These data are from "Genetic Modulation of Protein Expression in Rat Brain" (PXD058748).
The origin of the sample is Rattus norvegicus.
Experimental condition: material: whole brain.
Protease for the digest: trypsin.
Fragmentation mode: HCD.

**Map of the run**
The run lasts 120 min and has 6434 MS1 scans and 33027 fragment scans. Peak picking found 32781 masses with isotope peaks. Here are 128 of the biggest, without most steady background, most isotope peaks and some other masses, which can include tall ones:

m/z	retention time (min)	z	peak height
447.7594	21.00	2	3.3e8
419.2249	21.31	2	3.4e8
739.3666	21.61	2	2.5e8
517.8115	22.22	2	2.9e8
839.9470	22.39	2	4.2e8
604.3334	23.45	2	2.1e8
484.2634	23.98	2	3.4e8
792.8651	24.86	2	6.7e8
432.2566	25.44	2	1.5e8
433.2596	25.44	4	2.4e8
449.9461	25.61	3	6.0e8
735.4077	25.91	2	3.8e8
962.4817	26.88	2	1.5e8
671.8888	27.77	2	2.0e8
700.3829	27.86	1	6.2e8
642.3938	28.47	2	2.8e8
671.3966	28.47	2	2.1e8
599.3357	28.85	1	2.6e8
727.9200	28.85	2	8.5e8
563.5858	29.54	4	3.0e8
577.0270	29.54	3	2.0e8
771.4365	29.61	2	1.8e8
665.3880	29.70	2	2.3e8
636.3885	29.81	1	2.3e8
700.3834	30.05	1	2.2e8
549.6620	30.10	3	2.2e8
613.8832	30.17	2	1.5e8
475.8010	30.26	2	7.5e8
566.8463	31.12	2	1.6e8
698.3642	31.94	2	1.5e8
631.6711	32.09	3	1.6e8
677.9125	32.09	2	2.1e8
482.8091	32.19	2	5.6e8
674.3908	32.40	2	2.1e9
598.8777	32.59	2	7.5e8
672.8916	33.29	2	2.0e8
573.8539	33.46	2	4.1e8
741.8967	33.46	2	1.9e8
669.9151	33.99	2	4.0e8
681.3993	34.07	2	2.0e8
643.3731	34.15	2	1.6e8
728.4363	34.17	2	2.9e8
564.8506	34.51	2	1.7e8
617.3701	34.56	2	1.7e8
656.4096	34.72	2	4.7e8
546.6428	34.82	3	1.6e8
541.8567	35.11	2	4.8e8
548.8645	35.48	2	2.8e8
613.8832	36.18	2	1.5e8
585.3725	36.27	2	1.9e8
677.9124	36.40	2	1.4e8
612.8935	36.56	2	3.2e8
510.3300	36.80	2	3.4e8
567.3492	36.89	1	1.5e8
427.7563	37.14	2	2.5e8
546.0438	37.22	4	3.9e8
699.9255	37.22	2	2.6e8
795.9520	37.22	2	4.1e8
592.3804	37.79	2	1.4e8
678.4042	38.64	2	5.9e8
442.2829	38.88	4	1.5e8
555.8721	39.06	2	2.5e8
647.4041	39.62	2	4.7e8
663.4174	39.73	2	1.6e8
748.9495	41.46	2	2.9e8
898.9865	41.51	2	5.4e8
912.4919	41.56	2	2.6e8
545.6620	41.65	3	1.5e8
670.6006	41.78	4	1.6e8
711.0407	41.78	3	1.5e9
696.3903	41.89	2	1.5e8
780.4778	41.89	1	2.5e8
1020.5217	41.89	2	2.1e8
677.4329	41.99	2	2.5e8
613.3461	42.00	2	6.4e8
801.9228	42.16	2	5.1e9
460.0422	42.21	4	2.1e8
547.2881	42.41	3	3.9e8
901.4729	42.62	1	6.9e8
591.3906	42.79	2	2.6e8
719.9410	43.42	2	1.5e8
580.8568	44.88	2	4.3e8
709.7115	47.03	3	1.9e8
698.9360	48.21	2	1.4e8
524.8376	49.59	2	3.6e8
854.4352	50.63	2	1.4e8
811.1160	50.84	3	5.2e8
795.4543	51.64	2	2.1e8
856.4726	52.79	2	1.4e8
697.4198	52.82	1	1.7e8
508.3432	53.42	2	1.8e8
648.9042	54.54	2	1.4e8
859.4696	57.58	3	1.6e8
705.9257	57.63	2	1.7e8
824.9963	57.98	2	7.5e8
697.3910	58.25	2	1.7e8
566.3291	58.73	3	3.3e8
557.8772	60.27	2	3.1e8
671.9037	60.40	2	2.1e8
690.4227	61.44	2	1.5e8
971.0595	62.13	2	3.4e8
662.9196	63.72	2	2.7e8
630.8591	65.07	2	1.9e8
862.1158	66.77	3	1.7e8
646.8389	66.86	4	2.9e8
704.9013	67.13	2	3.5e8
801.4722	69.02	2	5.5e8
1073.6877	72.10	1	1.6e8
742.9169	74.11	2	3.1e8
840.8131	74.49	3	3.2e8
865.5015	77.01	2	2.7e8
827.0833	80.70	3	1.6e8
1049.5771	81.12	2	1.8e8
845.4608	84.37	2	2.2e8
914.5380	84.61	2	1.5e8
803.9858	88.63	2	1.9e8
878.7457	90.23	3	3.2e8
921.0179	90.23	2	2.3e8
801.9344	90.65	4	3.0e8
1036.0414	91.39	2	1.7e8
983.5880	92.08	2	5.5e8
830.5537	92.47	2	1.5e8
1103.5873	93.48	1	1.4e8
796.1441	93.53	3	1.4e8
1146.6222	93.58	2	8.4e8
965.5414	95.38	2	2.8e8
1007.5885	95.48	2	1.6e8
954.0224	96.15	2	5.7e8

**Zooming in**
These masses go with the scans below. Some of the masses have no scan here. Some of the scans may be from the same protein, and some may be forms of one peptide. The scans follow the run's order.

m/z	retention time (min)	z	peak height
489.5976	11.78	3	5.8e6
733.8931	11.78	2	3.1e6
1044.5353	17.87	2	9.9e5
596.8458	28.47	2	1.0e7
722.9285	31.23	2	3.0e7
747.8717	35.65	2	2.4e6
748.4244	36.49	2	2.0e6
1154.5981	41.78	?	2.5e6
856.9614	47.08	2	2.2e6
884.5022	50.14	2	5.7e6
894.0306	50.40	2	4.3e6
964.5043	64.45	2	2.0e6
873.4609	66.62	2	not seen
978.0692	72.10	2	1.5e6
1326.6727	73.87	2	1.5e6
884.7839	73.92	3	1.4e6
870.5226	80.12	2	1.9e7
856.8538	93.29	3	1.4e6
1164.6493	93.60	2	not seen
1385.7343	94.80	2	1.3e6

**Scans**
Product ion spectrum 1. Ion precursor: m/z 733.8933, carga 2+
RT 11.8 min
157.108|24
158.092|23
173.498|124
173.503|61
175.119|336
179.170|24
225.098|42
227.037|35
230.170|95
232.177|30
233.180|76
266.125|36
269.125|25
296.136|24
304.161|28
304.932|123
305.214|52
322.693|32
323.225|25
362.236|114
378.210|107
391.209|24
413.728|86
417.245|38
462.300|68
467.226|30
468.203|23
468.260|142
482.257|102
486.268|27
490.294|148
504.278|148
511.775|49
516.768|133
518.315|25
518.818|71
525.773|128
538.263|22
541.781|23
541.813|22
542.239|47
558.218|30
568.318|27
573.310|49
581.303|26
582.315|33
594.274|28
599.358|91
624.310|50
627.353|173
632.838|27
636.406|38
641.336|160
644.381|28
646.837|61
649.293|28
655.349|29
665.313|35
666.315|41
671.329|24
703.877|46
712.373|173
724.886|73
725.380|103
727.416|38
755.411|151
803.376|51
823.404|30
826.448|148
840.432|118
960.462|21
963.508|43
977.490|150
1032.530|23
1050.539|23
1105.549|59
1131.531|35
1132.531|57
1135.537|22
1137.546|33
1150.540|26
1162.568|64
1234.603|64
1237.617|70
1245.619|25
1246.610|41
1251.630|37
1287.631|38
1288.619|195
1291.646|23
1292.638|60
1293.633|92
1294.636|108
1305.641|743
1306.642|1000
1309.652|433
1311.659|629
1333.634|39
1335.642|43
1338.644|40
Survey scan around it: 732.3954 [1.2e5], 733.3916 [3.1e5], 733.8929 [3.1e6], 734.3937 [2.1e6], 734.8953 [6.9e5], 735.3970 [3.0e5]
Match: (tmtpro)-GQHQAHSLER
P(correct): 0.99
Fragment ions: y1 (175.119) | y2 (304.161) | y3 (417.245) | y4 (504.278) | y5 (641.336) | y6 (712.373) | y7 (840.432) | y8 (977.490) | y9 (1105.549) | b1 (362.236) | b2 (490.294) | b3 (627.353) | b4 (755.411) | b5 (826.448) | b5++ (413.728) | b6 (963.508) | b6++ (482.257) | b7 (1050.539) | b7++ (525.773) | b8++ (582.315) | b9++ (646.837) | y1-H2O (157.108) | y1-NH3 (158.092) | y4-H2O (486.268) | y5-NH3 (624.310) | y7-NH3 (823.404) | y8-NH3 (960.462) | b7-H2O (1032.530) | b7-H2O++ (516.768) | b8-H2O++ (573.310) | a2 (462.300) | a3 (599.358) | a4 (727.416) | prec-H2O++ (724.886) | prec-NH3++ (725.380) | internal AHS (296.136) | internal HSLE (467.226) | cleaved tag (305.214)

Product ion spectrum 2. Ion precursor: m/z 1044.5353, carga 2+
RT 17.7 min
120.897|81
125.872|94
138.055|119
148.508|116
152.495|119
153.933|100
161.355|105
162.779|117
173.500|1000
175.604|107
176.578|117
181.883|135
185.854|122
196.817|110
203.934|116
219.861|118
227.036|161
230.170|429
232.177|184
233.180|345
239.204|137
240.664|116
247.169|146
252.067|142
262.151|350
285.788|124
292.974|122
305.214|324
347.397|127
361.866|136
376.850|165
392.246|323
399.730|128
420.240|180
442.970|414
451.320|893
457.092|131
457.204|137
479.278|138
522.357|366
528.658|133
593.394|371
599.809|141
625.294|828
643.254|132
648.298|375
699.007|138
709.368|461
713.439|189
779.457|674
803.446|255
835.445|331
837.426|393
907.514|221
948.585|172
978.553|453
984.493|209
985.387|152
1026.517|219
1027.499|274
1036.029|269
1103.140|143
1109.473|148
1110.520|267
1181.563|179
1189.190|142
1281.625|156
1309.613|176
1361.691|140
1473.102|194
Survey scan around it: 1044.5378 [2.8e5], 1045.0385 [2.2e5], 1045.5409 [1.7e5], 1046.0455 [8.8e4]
Match: (tmtpro)-SSTEQSGEAQGEAAK(tmtpro)
P(correct): 0.99
Fragment ions: y1 (451.320) | y2 (522.357) | y3 (593.394) | y5 (779.457) | y6 (907.514) | y7 (978.553) | b1 (392.246) | b2 (479.278) | b4 (709.368) | b5 (837.426) | b8 (1110.520) | b9 (1181.563) | b10 (1309.613) | y11-H2O (1361.691) | a10 (1281.625) | prec-NH3++ (1036.029) | cleaved tag (305.214)

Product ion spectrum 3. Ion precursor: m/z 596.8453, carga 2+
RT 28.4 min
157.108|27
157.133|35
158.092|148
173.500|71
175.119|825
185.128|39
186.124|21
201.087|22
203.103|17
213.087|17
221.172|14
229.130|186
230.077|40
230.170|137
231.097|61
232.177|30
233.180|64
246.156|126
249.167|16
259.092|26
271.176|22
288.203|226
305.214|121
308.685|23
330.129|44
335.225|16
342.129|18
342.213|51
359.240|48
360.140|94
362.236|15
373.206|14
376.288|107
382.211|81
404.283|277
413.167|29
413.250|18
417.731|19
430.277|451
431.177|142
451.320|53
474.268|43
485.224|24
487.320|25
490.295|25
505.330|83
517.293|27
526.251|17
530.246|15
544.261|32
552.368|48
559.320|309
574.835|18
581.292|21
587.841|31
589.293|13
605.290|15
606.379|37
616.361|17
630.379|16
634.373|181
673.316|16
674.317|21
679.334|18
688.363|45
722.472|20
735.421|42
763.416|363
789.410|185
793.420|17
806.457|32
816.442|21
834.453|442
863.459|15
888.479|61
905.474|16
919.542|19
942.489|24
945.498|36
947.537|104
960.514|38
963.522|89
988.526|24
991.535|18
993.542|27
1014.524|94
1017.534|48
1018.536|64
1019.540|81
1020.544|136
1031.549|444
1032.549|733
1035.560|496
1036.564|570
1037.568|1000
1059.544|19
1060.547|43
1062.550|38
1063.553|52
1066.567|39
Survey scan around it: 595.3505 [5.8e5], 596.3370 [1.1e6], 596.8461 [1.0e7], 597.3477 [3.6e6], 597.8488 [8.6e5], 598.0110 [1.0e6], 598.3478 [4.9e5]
Match: (tmtpro)-VTEEAIAR
P(correct): 0.99
Fragment ions: y1 (175.119) | y2 (246.156) | y3 (359.240) | y4 (430.277) | y5 (559.320) | y6 (688.363) | y7 (789.410) | b1 (404.283) | b2 (505.330) | b3 (634.373) | b4 (763.416) | b5 (834.453) | b6 (947.537) | y1-H2O (157.108) | y1-NH3 (158.092) | y2-NH3 (229.130) | y3-NH3 (342.213) | y4-NH3 (413.250) | b2-H2O (487.320) | b3-H2O (616.361) | b5-H2O (816.442) | a1 (376.288) | a3 (606.379) | a4 (735.421) | a5 (806.457) | a6 (919.542) | prec-H2O++ (587.841) | internal EEA (330.129) | internal TEE-H2O (342.129) | internal TEE (360.140) | internal TEEA (431.177) | cleaved tag (305.214)

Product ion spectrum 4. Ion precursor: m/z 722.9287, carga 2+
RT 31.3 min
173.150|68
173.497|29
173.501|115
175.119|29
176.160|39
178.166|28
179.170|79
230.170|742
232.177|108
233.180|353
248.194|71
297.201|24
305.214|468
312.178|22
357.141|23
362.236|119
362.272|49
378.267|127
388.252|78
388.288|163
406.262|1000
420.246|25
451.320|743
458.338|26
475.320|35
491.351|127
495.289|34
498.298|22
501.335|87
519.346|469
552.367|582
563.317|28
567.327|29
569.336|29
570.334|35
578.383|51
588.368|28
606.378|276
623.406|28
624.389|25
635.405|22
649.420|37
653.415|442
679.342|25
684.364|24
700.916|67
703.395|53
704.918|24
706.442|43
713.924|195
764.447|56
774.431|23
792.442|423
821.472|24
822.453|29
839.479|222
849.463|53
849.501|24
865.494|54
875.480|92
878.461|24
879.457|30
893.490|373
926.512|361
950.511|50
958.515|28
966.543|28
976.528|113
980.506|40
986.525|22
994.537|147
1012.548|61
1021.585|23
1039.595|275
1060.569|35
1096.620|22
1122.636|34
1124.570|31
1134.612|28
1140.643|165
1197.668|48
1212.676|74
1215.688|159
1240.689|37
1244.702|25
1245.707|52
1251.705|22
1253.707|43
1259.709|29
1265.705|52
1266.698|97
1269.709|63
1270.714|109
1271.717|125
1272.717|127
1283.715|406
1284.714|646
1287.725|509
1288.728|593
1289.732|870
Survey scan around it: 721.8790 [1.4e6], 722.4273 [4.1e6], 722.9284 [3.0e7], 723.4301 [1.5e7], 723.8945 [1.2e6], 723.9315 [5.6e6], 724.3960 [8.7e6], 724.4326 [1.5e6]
Match: (tmtpro)-TLSDATTK(tmtpro)
P(correct): 0.99
Fragment ions: y1 (451.320) | y2 (552.367) | y3 (653.415) | y5 (839.479) | y5++ (420.246) | y6 (926.512) | y7 (1039.595) | b1 (406.262) | b2 (519.346) | b3 (606.378) | b5 (792.442) | b6 (893.490) | b7 (994.537) | y3-H2O (635.405) | y4-H2O (706.442) | y5-H2O (821.472) | y5-NH3 (822.453) | y7-H2O (1021.585) | b2-H2O (501.335) | b3-H2O (588.368) | b4-H2O (703.395) | b5-H2O (774.431) | b6-H2O (875.480) | b7-H2O (976.528) | a1 (378.267) | a2 (491.351) | a3 (578.383) | a5 (764.447) | a6 (865.494) | a7 (966.543) | prec-H2O++ (713.924) | cleaved tag (305.214)

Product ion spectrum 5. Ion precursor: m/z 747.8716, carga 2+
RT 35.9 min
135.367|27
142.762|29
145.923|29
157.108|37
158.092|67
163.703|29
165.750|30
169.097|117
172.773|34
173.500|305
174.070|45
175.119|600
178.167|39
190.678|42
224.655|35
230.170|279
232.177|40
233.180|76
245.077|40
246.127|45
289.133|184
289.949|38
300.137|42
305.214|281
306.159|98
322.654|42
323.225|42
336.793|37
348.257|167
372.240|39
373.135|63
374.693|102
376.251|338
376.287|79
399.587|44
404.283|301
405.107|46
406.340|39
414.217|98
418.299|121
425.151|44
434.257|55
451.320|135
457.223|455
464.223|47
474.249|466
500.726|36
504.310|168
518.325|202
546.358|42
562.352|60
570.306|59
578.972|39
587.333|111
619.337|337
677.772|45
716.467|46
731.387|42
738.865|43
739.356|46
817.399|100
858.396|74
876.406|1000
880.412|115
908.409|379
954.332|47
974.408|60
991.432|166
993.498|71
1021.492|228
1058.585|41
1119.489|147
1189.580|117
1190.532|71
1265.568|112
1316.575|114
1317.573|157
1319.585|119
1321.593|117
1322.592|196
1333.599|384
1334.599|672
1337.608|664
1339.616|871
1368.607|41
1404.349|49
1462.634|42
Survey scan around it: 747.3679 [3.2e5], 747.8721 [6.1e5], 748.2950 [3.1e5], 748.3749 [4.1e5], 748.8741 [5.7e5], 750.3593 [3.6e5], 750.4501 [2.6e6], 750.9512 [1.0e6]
Match: (tmtpro)-AQDEC(cam)LPAMR
P(correct): 0.99
Fragment ions: y1 (175.119) | y2 (306.159) | y4 (474.249) | y5 (587.333) | y7 (876.406) | y8 (991.432) | y9 (1119.489) | b1 (376.251) | b2 (504.310) | b3 (619.337) | b5 (908.409) | b6 (1021.492) | b8 (1189.580) | y1-H2O (157.108) | y1-NH3 (158.092) | y2-NH3 (289.133) | y4-NH3 (457.223) | y5-NH3 (570.306) | y7-H2O (858.396) | y8-NH3 (974.408) | a1 (348.257) | a5 (880.412) | a6 (993.498) | prec-H2O++ (738.865) | prec-NH3++ (739.356) | internal PA (169.097) | internal DE (245.077) | internal PAM (300.137) | internal QDE (373.135) | internal DEC(cam) (405.107) | cleaved tag (305.214)

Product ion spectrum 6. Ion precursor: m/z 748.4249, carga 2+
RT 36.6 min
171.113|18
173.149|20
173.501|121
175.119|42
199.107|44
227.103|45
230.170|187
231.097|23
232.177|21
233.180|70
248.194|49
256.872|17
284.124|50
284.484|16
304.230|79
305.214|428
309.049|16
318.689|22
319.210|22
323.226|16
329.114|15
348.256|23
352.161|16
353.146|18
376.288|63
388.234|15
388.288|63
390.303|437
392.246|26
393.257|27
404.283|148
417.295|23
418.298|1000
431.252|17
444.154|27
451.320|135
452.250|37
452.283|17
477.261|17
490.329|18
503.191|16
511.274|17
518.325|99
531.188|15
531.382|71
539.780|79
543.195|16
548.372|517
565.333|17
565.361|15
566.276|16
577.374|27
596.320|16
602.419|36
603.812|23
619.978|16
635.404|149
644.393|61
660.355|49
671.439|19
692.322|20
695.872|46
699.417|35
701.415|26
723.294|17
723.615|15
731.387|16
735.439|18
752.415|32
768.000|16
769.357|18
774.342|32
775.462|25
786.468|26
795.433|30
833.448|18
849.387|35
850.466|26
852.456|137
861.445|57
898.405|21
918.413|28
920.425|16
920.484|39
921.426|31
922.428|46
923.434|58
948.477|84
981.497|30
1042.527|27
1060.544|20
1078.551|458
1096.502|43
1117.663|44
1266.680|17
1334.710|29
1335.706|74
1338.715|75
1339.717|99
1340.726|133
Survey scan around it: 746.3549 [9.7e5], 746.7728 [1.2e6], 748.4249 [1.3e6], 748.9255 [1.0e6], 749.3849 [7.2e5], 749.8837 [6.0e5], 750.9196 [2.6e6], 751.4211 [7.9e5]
Match: (tmtpro)-LPEGC(cam)SPK(tmtpro)
P(correct): 0.99
Fragment ions: y1 (451.320) | y2 (548.372) | y3 (635.404) | y4 (795.433) | y5 (852.456) | y6 (981.497) | y7 (1078.551) | y7++ (539.780) | b1 (418.298) | b3 (644.393) | b4 (701.415) | b5 (861.445) | b6 (948.477) | y7-H2O (1060.544) | a1 (390.303) | a5 (833.448) | a6 (920.484) | internal PE-CO (199.107) | internal PE (227.103) | internal PEG (284.124) | internal PEGC(cam) (444.154) | internal PEGC(cam)S (531.188) | cleaved tag (305.214)

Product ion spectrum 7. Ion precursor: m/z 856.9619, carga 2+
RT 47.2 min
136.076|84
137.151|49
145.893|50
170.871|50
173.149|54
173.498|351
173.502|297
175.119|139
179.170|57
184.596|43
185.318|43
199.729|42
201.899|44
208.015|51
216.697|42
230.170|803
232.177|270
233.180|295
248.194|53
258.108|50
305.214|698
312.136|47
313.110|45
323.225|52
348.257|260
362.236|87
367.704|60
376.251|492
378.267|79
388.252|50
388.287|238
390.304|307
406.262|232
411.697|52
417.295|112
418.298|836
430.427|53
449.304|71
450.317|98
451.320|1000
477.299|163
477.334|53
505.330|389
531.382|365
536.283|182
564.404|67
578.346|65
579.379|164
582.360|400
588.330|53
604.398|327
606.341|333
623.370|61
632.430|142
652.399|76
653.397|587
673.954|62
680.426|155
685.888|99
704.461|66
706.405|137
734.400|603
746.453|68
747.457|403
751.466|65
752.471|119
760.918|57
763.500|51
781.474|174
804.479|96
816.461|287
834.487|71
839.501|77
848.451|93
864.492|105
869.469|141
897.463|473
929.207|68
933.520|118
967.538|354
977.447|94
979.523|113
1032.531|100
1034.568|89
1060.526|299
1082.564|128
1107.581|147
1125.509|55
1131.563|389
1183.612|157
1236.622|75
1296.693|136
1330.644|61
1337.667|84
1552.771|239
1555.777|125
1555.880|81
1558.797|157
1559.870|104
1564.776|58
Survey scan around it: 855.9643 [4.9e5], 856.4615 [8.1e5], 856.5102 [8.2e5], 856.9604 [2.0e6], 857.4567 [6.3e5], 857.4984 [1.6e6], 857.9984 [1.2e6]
Match: (tmtpro)-ATEQYYAMK(tmtpro)
P(correct): 0.99
Fragment ions: y1 (451.320) | y2 (582.360) | y3 (653.397) | y4 (816.461) | y5 (979.523) | y6 (1107.581) | y7 (1236.622) | y8 (1337.667) | b1 (376.251) | b2 (477.299) | b3 (606.341) | b4 (734.400) | b5 (897.463) | b6 (1060.526) | b7 (1131.563) | b3-H2O (588.330) | a1 (348.257) | a2 (449.304) | a3 (578.346) | a4 (706.405) | a5 (869.469) | a6 (1032.531) | prec-NH3++ (848.451) | imm. Y (136.076) | cleaved tag (305.214)

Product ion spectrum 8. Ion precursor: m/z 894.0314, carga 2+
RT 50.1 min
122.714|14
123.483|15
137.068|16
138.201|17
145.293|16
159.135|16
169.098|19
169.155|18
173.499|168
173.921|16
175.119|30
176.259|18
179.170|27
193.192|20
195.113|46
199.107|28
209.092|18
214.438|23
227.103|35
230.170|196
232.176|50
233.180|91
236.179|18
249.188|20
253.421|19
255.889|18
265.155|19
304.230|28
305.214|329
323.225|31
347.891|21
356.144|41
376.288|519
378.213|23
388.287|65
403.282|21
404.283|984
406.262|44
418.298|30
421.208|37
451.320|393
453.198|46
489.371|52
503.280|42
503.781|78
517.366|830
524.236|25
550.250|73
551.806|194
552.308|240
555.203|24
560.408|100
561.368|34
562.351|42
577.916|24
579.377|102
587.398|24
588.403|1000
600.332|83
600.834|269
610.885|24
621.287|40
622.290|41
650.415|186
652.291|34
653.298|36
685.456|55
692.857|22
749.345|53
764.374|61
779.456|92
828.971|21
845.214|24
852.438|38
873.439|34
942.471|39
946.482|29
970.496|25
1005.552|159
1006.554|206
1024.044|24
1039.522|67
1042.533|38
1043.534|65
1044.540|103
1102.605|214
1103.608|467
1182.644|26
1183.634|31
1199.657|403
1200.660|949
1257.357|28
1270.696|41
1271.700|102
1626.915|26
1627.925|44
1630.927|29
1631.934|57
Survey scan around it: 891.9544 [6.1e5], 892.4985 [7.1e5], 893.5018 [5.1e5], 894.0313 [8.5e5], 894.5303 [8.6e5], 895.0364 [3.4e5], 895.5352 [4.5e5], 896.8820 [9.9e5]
Match: (tmtpro)-VLAPPPEEAQK(tmtpro)
P(correct): 0.99
Fragment ions: y1 (451.320) | y2 (579.377) | y3 (650.415) | y4 (779.456) | y6 (1005.552) | y6++ (503.280) | y7 (1102.605) | y7++ (551.806) | y8 (1199.657) | y8++ (600.332) | y9 (1270.696) | b1 (404.283) | b2 (517.366) | b3 (588.403) | b4 (685.456) | y2-H2O (561.368) | y2-NH3 (562.351) | a1 (376.288) | a2 (489.371) | a3 (560.408) | internal AP (169.098) | internal PP (195.113) | internal PE-CO (199.107) | internal PE-H2O (209.092) | internal PE (227.103) | internal PEE (356.144) | internal PPPE (421.208) | internal PPEE (453.198) | internal PPEEA (524.236) | internal PPPEE (550.250) | internal PPPEEA (621.287) | internal PPEEAQ (652.291) | cleaved tag (305.214) | y7++ isotope (552.308)

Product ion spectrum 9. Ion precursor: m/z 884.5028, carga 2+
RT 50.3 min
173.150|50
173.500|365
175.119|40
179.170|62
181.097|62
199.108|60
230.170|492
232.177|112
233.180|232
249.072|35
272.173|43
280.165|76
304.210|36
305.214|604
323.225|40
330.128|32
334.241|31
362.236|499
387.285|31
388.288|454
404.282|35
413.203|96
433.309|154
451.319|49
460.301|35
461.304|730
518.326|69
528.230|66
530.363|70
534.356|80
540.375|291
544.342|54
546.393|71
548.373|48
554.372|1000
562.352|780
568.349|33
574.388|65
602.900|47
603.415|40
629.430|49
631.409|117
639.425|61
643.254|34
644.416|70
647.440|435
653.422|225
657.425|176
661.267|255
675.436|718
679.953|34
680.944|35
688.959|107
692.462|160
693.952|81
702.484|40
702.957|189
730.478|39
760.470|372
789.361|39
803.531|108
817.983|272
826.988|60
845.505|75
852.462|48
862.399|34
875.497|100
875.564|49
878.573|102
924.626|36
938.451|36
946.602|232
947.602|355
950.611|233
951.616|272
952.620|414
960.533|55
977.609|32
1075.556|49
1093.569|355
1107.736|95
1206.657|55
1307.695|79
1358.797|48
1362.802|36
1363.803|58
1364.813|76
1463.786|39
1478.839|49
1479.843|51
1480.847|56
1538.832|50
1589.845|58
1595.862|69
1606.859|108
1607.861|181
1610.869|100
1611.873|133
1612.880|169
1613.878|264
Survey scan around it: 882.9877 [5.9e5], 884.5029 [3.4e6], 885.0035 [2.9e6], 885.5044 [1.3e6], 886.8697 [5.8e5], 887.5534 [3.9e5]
Match: (tmtpro)-GVTIK(tmtpro)PTVDDD
P(correct): 0.99
Fragment ions: y2 (249.072) | y6 (661.267) | y7 (1093.569) | y8 (1206.657) | y9 (1307.695) | b1 (362.236) | b2 (461.304) | b3 (562.352) | b4 (675.436) | b5 (1107.736) | b5++ (554.372) | b6++ (602.900) | b7++ (653.422) | b8++ (702.957) | b9++ (760.470) | b10++ (817.983) | y6-H2O (643.254) | y7-H2O (1075.556) | b3-H2O (544.342) | b4-H2O (657.425) | b7-H2O++ (644.416) | b8-H2O++ (693.952) | a1 (334.241) | a2 (433.309) | a3 (534.356) | a4 (647.440) | prec-H2O++ (875.497) | internal PT-H2O (181.097) | internal PT (199.108) | internal VDD (330.128) | internal PTVD (413.203) | internal PTVDD (528.230) | internal K(tmtpro)P (530.363) | internal IK(tmtpro) (546.393) | internal K(tmtpro)PT (631.409) | internal K(tmtpro)PTV (730.478) | cleaved tag (305.214)

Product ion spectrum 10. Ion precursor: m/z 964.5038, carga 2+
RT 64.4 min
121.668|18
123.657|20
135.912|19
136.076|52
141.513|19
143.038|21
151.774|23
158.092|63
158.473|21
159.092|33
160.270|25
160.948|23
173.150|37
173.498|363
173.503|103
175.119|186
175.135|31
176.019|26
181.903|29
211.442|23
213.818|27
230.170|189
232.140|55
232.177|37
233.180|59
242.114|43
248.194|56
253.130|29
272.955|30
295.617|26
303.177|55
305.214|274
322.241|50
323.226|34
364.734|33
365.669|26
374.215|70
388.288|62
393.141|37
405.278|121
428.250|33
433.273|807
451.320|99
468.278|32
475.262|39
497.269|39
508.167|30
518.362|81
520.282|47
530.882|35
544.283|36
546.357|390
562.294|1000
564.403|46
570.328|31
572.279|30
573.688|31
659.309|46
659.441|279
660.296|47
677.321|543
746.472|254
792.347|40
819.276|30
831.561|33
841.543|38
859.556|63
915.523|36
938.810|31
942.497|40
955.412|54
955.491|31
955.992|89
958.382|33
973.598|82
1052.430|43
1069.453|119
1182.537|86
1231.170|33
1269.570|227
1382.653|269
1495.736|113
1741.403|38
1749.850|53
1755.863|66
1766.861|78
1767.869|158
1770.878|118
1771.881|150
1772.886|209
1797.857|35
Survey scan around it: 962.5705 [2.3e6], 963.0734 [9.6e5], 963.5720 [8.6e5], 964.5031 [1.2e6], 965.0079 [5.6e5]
Match: (tmtpro)-QILSLNYDDSTAAGR
P(correct): 0.99
Fragment ions: y1 (175.119) | y2 (232.140) | y3 (303.177) | y4 (374.215) | y5 (475.262) | y6 (562.294) | y7 (677.321) | y8 (792.347) | y9 (955.412) | y10 (1069.453) | y11 (1182.537) | y12 (1269.570) | y13 (1382.653) | y14 (1495.736) | b1 (433.273) | b2 (546.357) | b3 (659.441) | b4 (746.472) | b5 (859.556) | b6 (973.598) | y1-NH3 (158.092) | y6-H2O (544.283) | y7-H2O (659.309) | y7-NH3 (660.296) | y10-NH3 (1052.430) | b5-H2O (841.543) | a1 (405.278) | a2 (518.362) | a5 (831.561) | prec-H2O++ (955.491) | prec-NH3++ (955.992) | internal NYD (393.141) | internal LSLN (428.250) | internal NYDD (508.167) | imm. Y (136.076) | cleaved tag (305.214)

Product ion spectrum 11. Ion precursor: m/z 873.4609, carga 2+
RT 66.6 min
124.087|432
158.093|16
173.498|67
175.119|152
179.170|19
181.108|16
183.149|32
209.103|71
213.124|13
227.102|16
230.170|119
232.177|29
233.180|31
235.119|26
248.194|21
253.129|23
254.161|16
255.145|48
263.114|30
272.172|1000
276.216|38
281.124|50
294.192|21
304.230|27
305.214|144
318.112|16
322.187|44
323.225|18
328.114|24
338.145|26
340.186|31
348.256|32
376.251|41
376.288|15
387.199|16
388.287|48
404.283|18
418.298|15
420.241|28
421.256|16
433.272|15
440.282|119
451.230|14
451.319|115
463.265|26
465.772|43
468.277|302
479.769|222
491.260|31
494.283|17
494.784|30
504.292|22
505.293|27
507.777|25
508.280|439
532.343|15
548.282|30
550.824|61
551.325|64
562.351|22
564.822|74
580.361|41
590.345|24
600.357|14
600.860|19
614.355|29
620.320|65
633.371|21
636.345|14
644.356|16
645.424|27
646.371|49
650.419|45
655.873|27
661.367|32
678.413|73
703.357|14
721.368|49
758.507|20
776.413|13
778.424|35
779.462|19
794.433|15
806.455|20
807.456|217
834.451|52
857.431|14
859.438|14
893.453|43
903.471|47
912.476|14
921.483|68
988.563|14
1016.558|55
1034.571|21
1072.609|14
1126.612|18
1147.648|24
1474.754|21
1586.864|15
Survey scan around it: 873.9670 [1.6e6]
Match: (tmtpro)-AEDTISILPDDPR
P(correct): 0.99
Fragment ions: y1 (175.119) | y2 (272.172) | y3 (387.199) | y8 (912.476) | y10 (1126.612) | b1 (376.251) | b2 (505.293) | b3 (620.320) | b4 (721.368) | b5 (834.451) | b6 (921.483) | b7 (1034.571) | b8 (1147.648) | b11 (1474.754) | y1-NH3 (158.093) | y2-H2O (254.161) | y2-NH3 (255.145) | b4-H2O (703.357) | b6-H2O (903.471) | b7-H2O (1016.558) | a1 (348.256) | a5 (806.455) | internal PDD (328.114) | cleaved tag (305.214)

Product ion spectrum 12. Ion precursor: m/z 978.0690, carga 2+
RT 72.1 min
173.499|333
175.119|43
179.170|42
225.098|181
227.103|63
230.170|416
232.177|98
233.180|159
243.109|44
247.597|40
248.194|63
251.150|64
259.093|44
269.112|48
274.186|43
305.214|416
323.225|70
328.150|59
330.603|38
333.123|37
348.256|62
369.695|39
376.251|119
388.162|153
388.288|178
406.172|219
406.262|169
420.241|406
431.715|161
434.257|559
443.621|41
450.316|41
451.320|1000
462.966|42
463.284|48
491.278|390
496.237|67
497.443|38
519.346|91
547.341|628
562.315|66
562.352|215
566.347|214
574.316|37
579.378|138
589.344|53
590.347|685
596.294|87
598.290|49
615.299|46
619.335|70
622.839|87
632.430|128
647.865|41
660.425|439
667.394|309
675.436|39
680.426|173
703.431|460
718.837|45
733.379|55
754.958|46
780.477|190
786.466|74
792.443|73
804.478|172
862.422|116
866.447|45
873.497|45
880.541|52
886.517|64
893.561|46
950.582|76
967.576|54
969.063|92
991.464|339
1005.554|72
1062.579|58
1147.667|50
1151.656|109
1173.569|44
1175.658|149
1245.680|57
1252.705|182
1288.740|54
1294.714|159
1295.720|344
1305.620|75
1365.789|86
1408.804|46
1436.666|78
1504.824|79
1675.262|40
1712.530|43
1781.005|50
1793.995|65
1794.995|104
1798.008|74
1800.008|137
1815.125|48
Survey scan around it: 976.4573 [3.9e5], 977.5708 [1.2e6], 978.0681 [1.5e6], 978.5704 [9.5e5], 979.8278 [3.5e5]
Match: (tmtpro)-DAVITSNGLLTDK(tmtpro)
P(correct): 0.99
Fragment ions: y1 (451.320) | y2 (566.347) | y3 (667.394) | y4 (780.477) | y5 (893.561) | y6 (950.582) | y8 (1151.656) | y9 (1252.705) | y10 (1365.789) | b1 (420.241) | b2 (491.278) | b3 (590.347) | b4 (703.431) | b5 (804.478) | b7 (1005.554) | b8 (1062.579) | b9 (1175.658) | b10 (1288.740) | b12 (1504.824) | b5-H2O (786.466) | b6-H2O (873.497) | a2 (463.284) | a3 (562.352) | a4 (675.436) | a9 (1147.667) | prec-H2O++ (969.063) | cleaved tag (305.214)

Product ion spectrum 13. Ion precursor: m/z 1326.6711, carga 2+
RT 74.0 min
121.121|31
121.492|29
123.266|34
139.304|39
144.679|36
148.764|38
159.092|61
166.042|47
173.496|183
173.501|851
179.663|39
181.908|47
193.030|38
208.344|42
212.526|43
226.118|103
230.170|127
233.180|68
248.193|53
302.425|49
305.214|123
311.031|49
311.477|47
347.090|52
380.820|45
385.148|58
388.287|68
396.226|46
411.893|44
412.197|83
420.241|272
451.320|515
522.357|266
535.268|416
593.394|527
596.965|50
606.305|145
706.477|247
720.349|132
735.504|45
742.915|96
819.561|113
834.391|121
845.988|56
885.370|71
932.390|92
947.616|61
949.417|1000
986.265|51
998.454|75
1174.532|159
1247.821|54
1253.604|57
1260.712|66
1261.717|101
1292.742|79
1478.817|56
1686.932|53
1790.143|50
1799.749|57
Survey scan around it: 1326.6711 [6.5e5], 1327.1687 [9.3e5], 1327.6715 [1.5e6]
Match: (tmtpro)-DDANNDPQWSEEQLIAAK(tmtpro)
P(correct): 0.99
Fragment ions: y1 (451.320) | y2 (522.357) | y3 (593.394) | y4 (706.477) | y5 (819.561) | y6 (947.616) | y9 (1292.742) | y10 (1478.817) | b1 (420.241) | b2 (535.268) | b3 (606.305) | b4 (720.349) | b5 (834.391) | b6 (949.417) | b8 (1174.532) | b6-NH3 (932.390) | internal PQ (226.118) | internal PQW (412.197) | imm. W (159.092) | cleaved tag (305.214)

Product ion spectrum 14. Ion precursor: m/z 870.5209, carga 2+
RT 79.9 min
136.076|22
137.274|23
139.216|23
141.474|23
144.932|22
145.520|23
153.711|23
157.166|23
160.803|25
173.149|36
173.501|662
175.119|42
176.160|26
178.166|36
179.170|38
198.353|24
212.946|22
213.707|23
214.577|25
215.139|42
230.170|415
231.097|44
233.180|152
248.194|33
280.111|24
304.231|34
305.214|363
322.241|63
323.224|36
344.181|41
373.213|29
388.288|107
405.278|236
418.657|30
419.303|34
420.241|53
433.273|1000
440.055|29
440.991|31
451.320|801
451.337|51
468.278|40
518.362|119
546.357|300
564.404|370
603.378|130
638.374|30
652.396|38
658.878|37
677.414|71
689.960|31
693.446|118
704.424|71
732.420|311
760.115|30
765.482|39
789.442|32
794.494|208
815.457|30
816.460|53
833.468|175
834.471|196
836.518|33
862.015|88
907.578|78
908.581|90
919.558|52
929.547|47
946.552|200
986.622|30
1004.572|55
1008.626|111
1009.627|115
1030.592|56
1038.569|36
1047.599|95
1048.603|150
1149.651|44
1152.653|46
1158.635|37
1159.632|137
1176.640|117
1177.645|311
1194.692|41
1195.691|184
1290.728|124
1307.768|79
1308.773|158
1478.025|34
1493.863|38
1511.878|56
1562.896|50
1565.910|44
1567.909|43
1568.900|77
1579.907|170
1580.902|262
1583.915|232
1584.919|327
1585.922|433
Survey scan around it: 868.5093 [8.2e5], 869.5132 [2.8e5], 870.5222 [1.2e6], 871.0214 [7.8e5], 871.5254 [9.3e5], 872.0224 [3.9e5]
Match: (tmtpro)-QLGETLTELK(tmtpro)
P(correct): 0.99
Fragment ions: y1 (451.320) | y2 (564.404) | y3 (693.446) | y4 (794.494) | y5 (907.578) | y6 (1008.626) | y8 (1194.692) | y9 (1307.768) | b1 (433.273) | b2 (546.357) | b3 (603.378) | b4 (732.420) | b5 (833.468) | b6 (946.552) | b7 (1047.599) | b8 (1176.640) | b5-H2O (815.457) | b8-H2O (1158.635) | a1 (405.278) | a2 (518.362) | a4 (704.424) | prec-NH3++ (862.015) | internal TL (215.139) | internal ET (231.097) | internal ETL (344.181) | cleaved tag (305.214) | y5 isotope (908.581) | y6 isotope (1009.627)

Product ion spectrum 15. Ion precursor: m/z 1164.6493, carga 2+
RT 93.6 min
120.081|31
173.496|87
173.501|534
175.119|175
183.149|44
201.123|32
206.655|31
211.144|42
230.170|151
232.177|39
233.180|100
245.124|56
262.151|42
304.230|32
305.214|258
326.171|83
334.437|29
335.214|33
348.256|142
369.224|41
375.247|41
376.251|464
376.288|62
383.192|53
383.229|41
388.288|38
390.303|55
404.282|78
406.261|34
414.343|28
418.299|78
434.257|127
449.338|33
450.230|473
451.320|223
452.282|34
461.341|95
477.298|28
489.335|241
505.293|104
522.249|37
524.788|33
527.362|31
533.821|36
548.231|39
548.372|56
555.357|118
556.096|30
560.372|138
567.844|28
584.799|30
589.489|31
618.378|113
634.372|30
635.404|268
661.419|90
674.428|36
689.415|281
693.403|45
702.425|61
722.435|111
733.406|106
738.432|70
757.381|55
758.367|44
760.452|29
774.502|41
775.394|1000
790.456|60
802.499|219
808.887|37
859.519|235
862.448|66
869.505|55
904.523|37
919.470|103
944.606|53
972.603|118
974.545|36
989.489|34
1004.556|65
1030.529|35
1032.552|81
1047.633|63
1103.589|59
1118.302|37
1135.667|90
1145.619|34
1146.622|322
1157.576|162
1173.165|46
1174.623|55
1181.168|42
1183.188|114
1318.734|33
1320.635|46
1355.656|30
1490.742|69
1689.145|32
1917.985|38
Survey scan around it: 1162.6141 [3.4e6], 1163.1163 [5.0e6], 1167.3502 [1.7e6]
Match: (tmtpro)-EAIDEGIAAATIFSPSK(tmtpro)
P(correct): 0.98
Fragment ions: y1 (451.320) | y3 (635.404) | y4 (722.435) | y5 (869.505) | b1 (434.257) | b2 (505.293) | b3 (618.378) | b4 (733.406) | b5 (862.448) | b6 (919.470) | b7 (1032.552) | b8 (1103.589) | b9 (1174.623) | a1 (406.261) | a2 (477.298) | a7 (1004.556) | imm. F (120.081) | cleaved tag (305.214)

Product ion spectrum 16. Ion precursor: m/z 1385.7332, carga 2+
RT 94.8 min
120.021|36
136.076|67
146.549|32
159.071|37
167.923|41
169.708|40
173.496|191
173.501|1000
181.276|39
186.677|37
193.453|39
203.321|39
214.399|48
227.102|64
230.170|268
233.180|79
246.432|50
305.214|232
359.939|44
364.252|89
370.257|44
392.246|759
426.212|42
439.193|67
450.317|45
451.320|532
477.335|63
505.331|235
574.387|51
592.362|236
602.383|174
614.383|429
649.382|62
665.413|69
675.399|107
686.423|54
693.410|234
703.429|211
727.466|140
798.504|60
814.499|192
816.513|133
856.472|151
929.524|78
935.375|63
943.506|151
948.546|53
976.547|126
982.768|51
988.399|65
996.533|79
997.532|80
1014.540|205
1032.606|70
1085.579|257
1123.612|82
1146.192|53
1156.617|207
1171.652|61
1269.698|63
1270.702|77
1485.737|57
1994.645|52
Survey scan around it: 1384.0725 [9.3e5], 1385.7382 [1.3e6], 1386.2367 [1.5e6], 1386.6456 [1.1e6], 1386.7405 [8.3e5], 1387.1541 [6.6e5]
Match: (tmtpro)-SLSTYSAAALQSDLEDSLYK(tmtpro)
P(correct): 0.99
Fragment ions: y1 (451.320) | y2 (614.383) | y3 (727.466) | y4 (814.499) | y5 (929.524) | y7 (1171.652) | b1 (392.246) | b2 (505.331) | b3 (592.362) | b4 (693.410) | b5 (856.472) | b6 (943.506) | b7 (1014.540) | b8 (1085.579) | b9 (1156.617) | b10 (1269.698) | b4-H2O (675.399) | b7-H2O (996.533) | a1 (364.252) | a2 (477.335) | a4 (665.413) | imm. Y (136.076) | cleaved tag (305.214) | b7-H2O isotope (997.532) | b10 isotope (1270.702)

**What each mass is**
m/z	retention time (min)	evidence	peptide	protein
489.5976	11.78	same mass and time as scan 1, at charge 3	(tmtpro)-GQHQAHSLER	Plp1
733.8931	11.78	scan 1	(tmtpro)-GQHQAHSLER	Plp1
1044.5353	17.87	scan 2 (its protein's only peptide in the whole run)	(tmtpro)-SSTEQSGEAQGEAAK(tmtpro)	Pkia (rests on one peptide)
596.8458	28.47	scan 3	(tmtpro)-VTEEAIAR	Nrbp2
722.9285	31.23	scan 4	(tmtpro)-TLSDATTK(tmtpro)	Cyrib
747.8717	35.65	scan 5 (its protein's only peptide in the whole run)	(tmtpro)-AQDEC(cam)LPAMR	Hrg (rests on one peptide)
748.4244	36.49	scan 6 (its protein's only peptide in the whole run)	(tmtpro)-LPEGC(cam)SPK(tmtpro)	Mrps18a (rests on one peptide)
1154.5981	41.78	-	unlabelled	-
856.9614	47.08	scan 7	(tmtpro)-ATEQYYAMK(tmtpro)	Prkacb
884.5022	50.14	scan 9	(tmtpro)-GVTIK(tmtpro)PTVDDD	Eif2s3
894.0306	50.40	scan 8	(tmtpro)-VLAPPPEEAQK(tmtpro)	Nrbp2
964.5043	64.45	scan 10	(tmtpro)-QILSLNYDDSTAAGR	Washc5
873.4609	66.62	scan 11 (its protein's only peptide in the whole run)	(tmtpro)-AEDTISILPDDPR	Churc1 (rests on one peptide)
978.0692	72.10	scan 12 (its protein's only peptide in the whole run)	(tmtpro)-DAVITSNGLLTDK(tmtpro)	Aass (rests on one peptide)
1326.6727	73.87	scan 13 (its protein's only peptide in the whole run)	(tmtpro)-DDANNDPQWSEEQLIAAK(tmtpro)	Paics (rests on one peptide)
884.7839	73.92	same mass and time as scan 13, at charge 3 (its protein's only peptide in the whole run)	(tmtpro)-DDANNDPQWSEEQLIAAK(tmtpro)	Paics (rests on one peptide)
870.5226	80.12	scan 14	(tmtpro)-QLGETLTELK(tmtpro)	Srcin1
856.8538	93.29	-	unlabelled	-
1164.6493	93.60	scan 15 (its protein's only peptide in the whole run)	(tmtpro)-EAIDEGIAAATIFSPSK(tmtpro)	Nt5c1a (rests on one peptide)
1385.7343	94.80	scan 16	(tmtpro)-SLSTYSAAALQSDLEDSLYK(tmtpro)	Srcin1

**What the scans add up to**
- Scans 3 and 8: 2 peptides of Nuclear receptor binding protein 2 (Nrbp2, D3ZA69). These scans cover residues 260-267 and 394-404 of its 499 residues.
- Scans 14 and 16: 2 peptides of SRC kinase signaling inhibitor 1 (Srcin1, Q9QXY2). These scans cover residues 469-488 and 802-811 of its 1197 residues.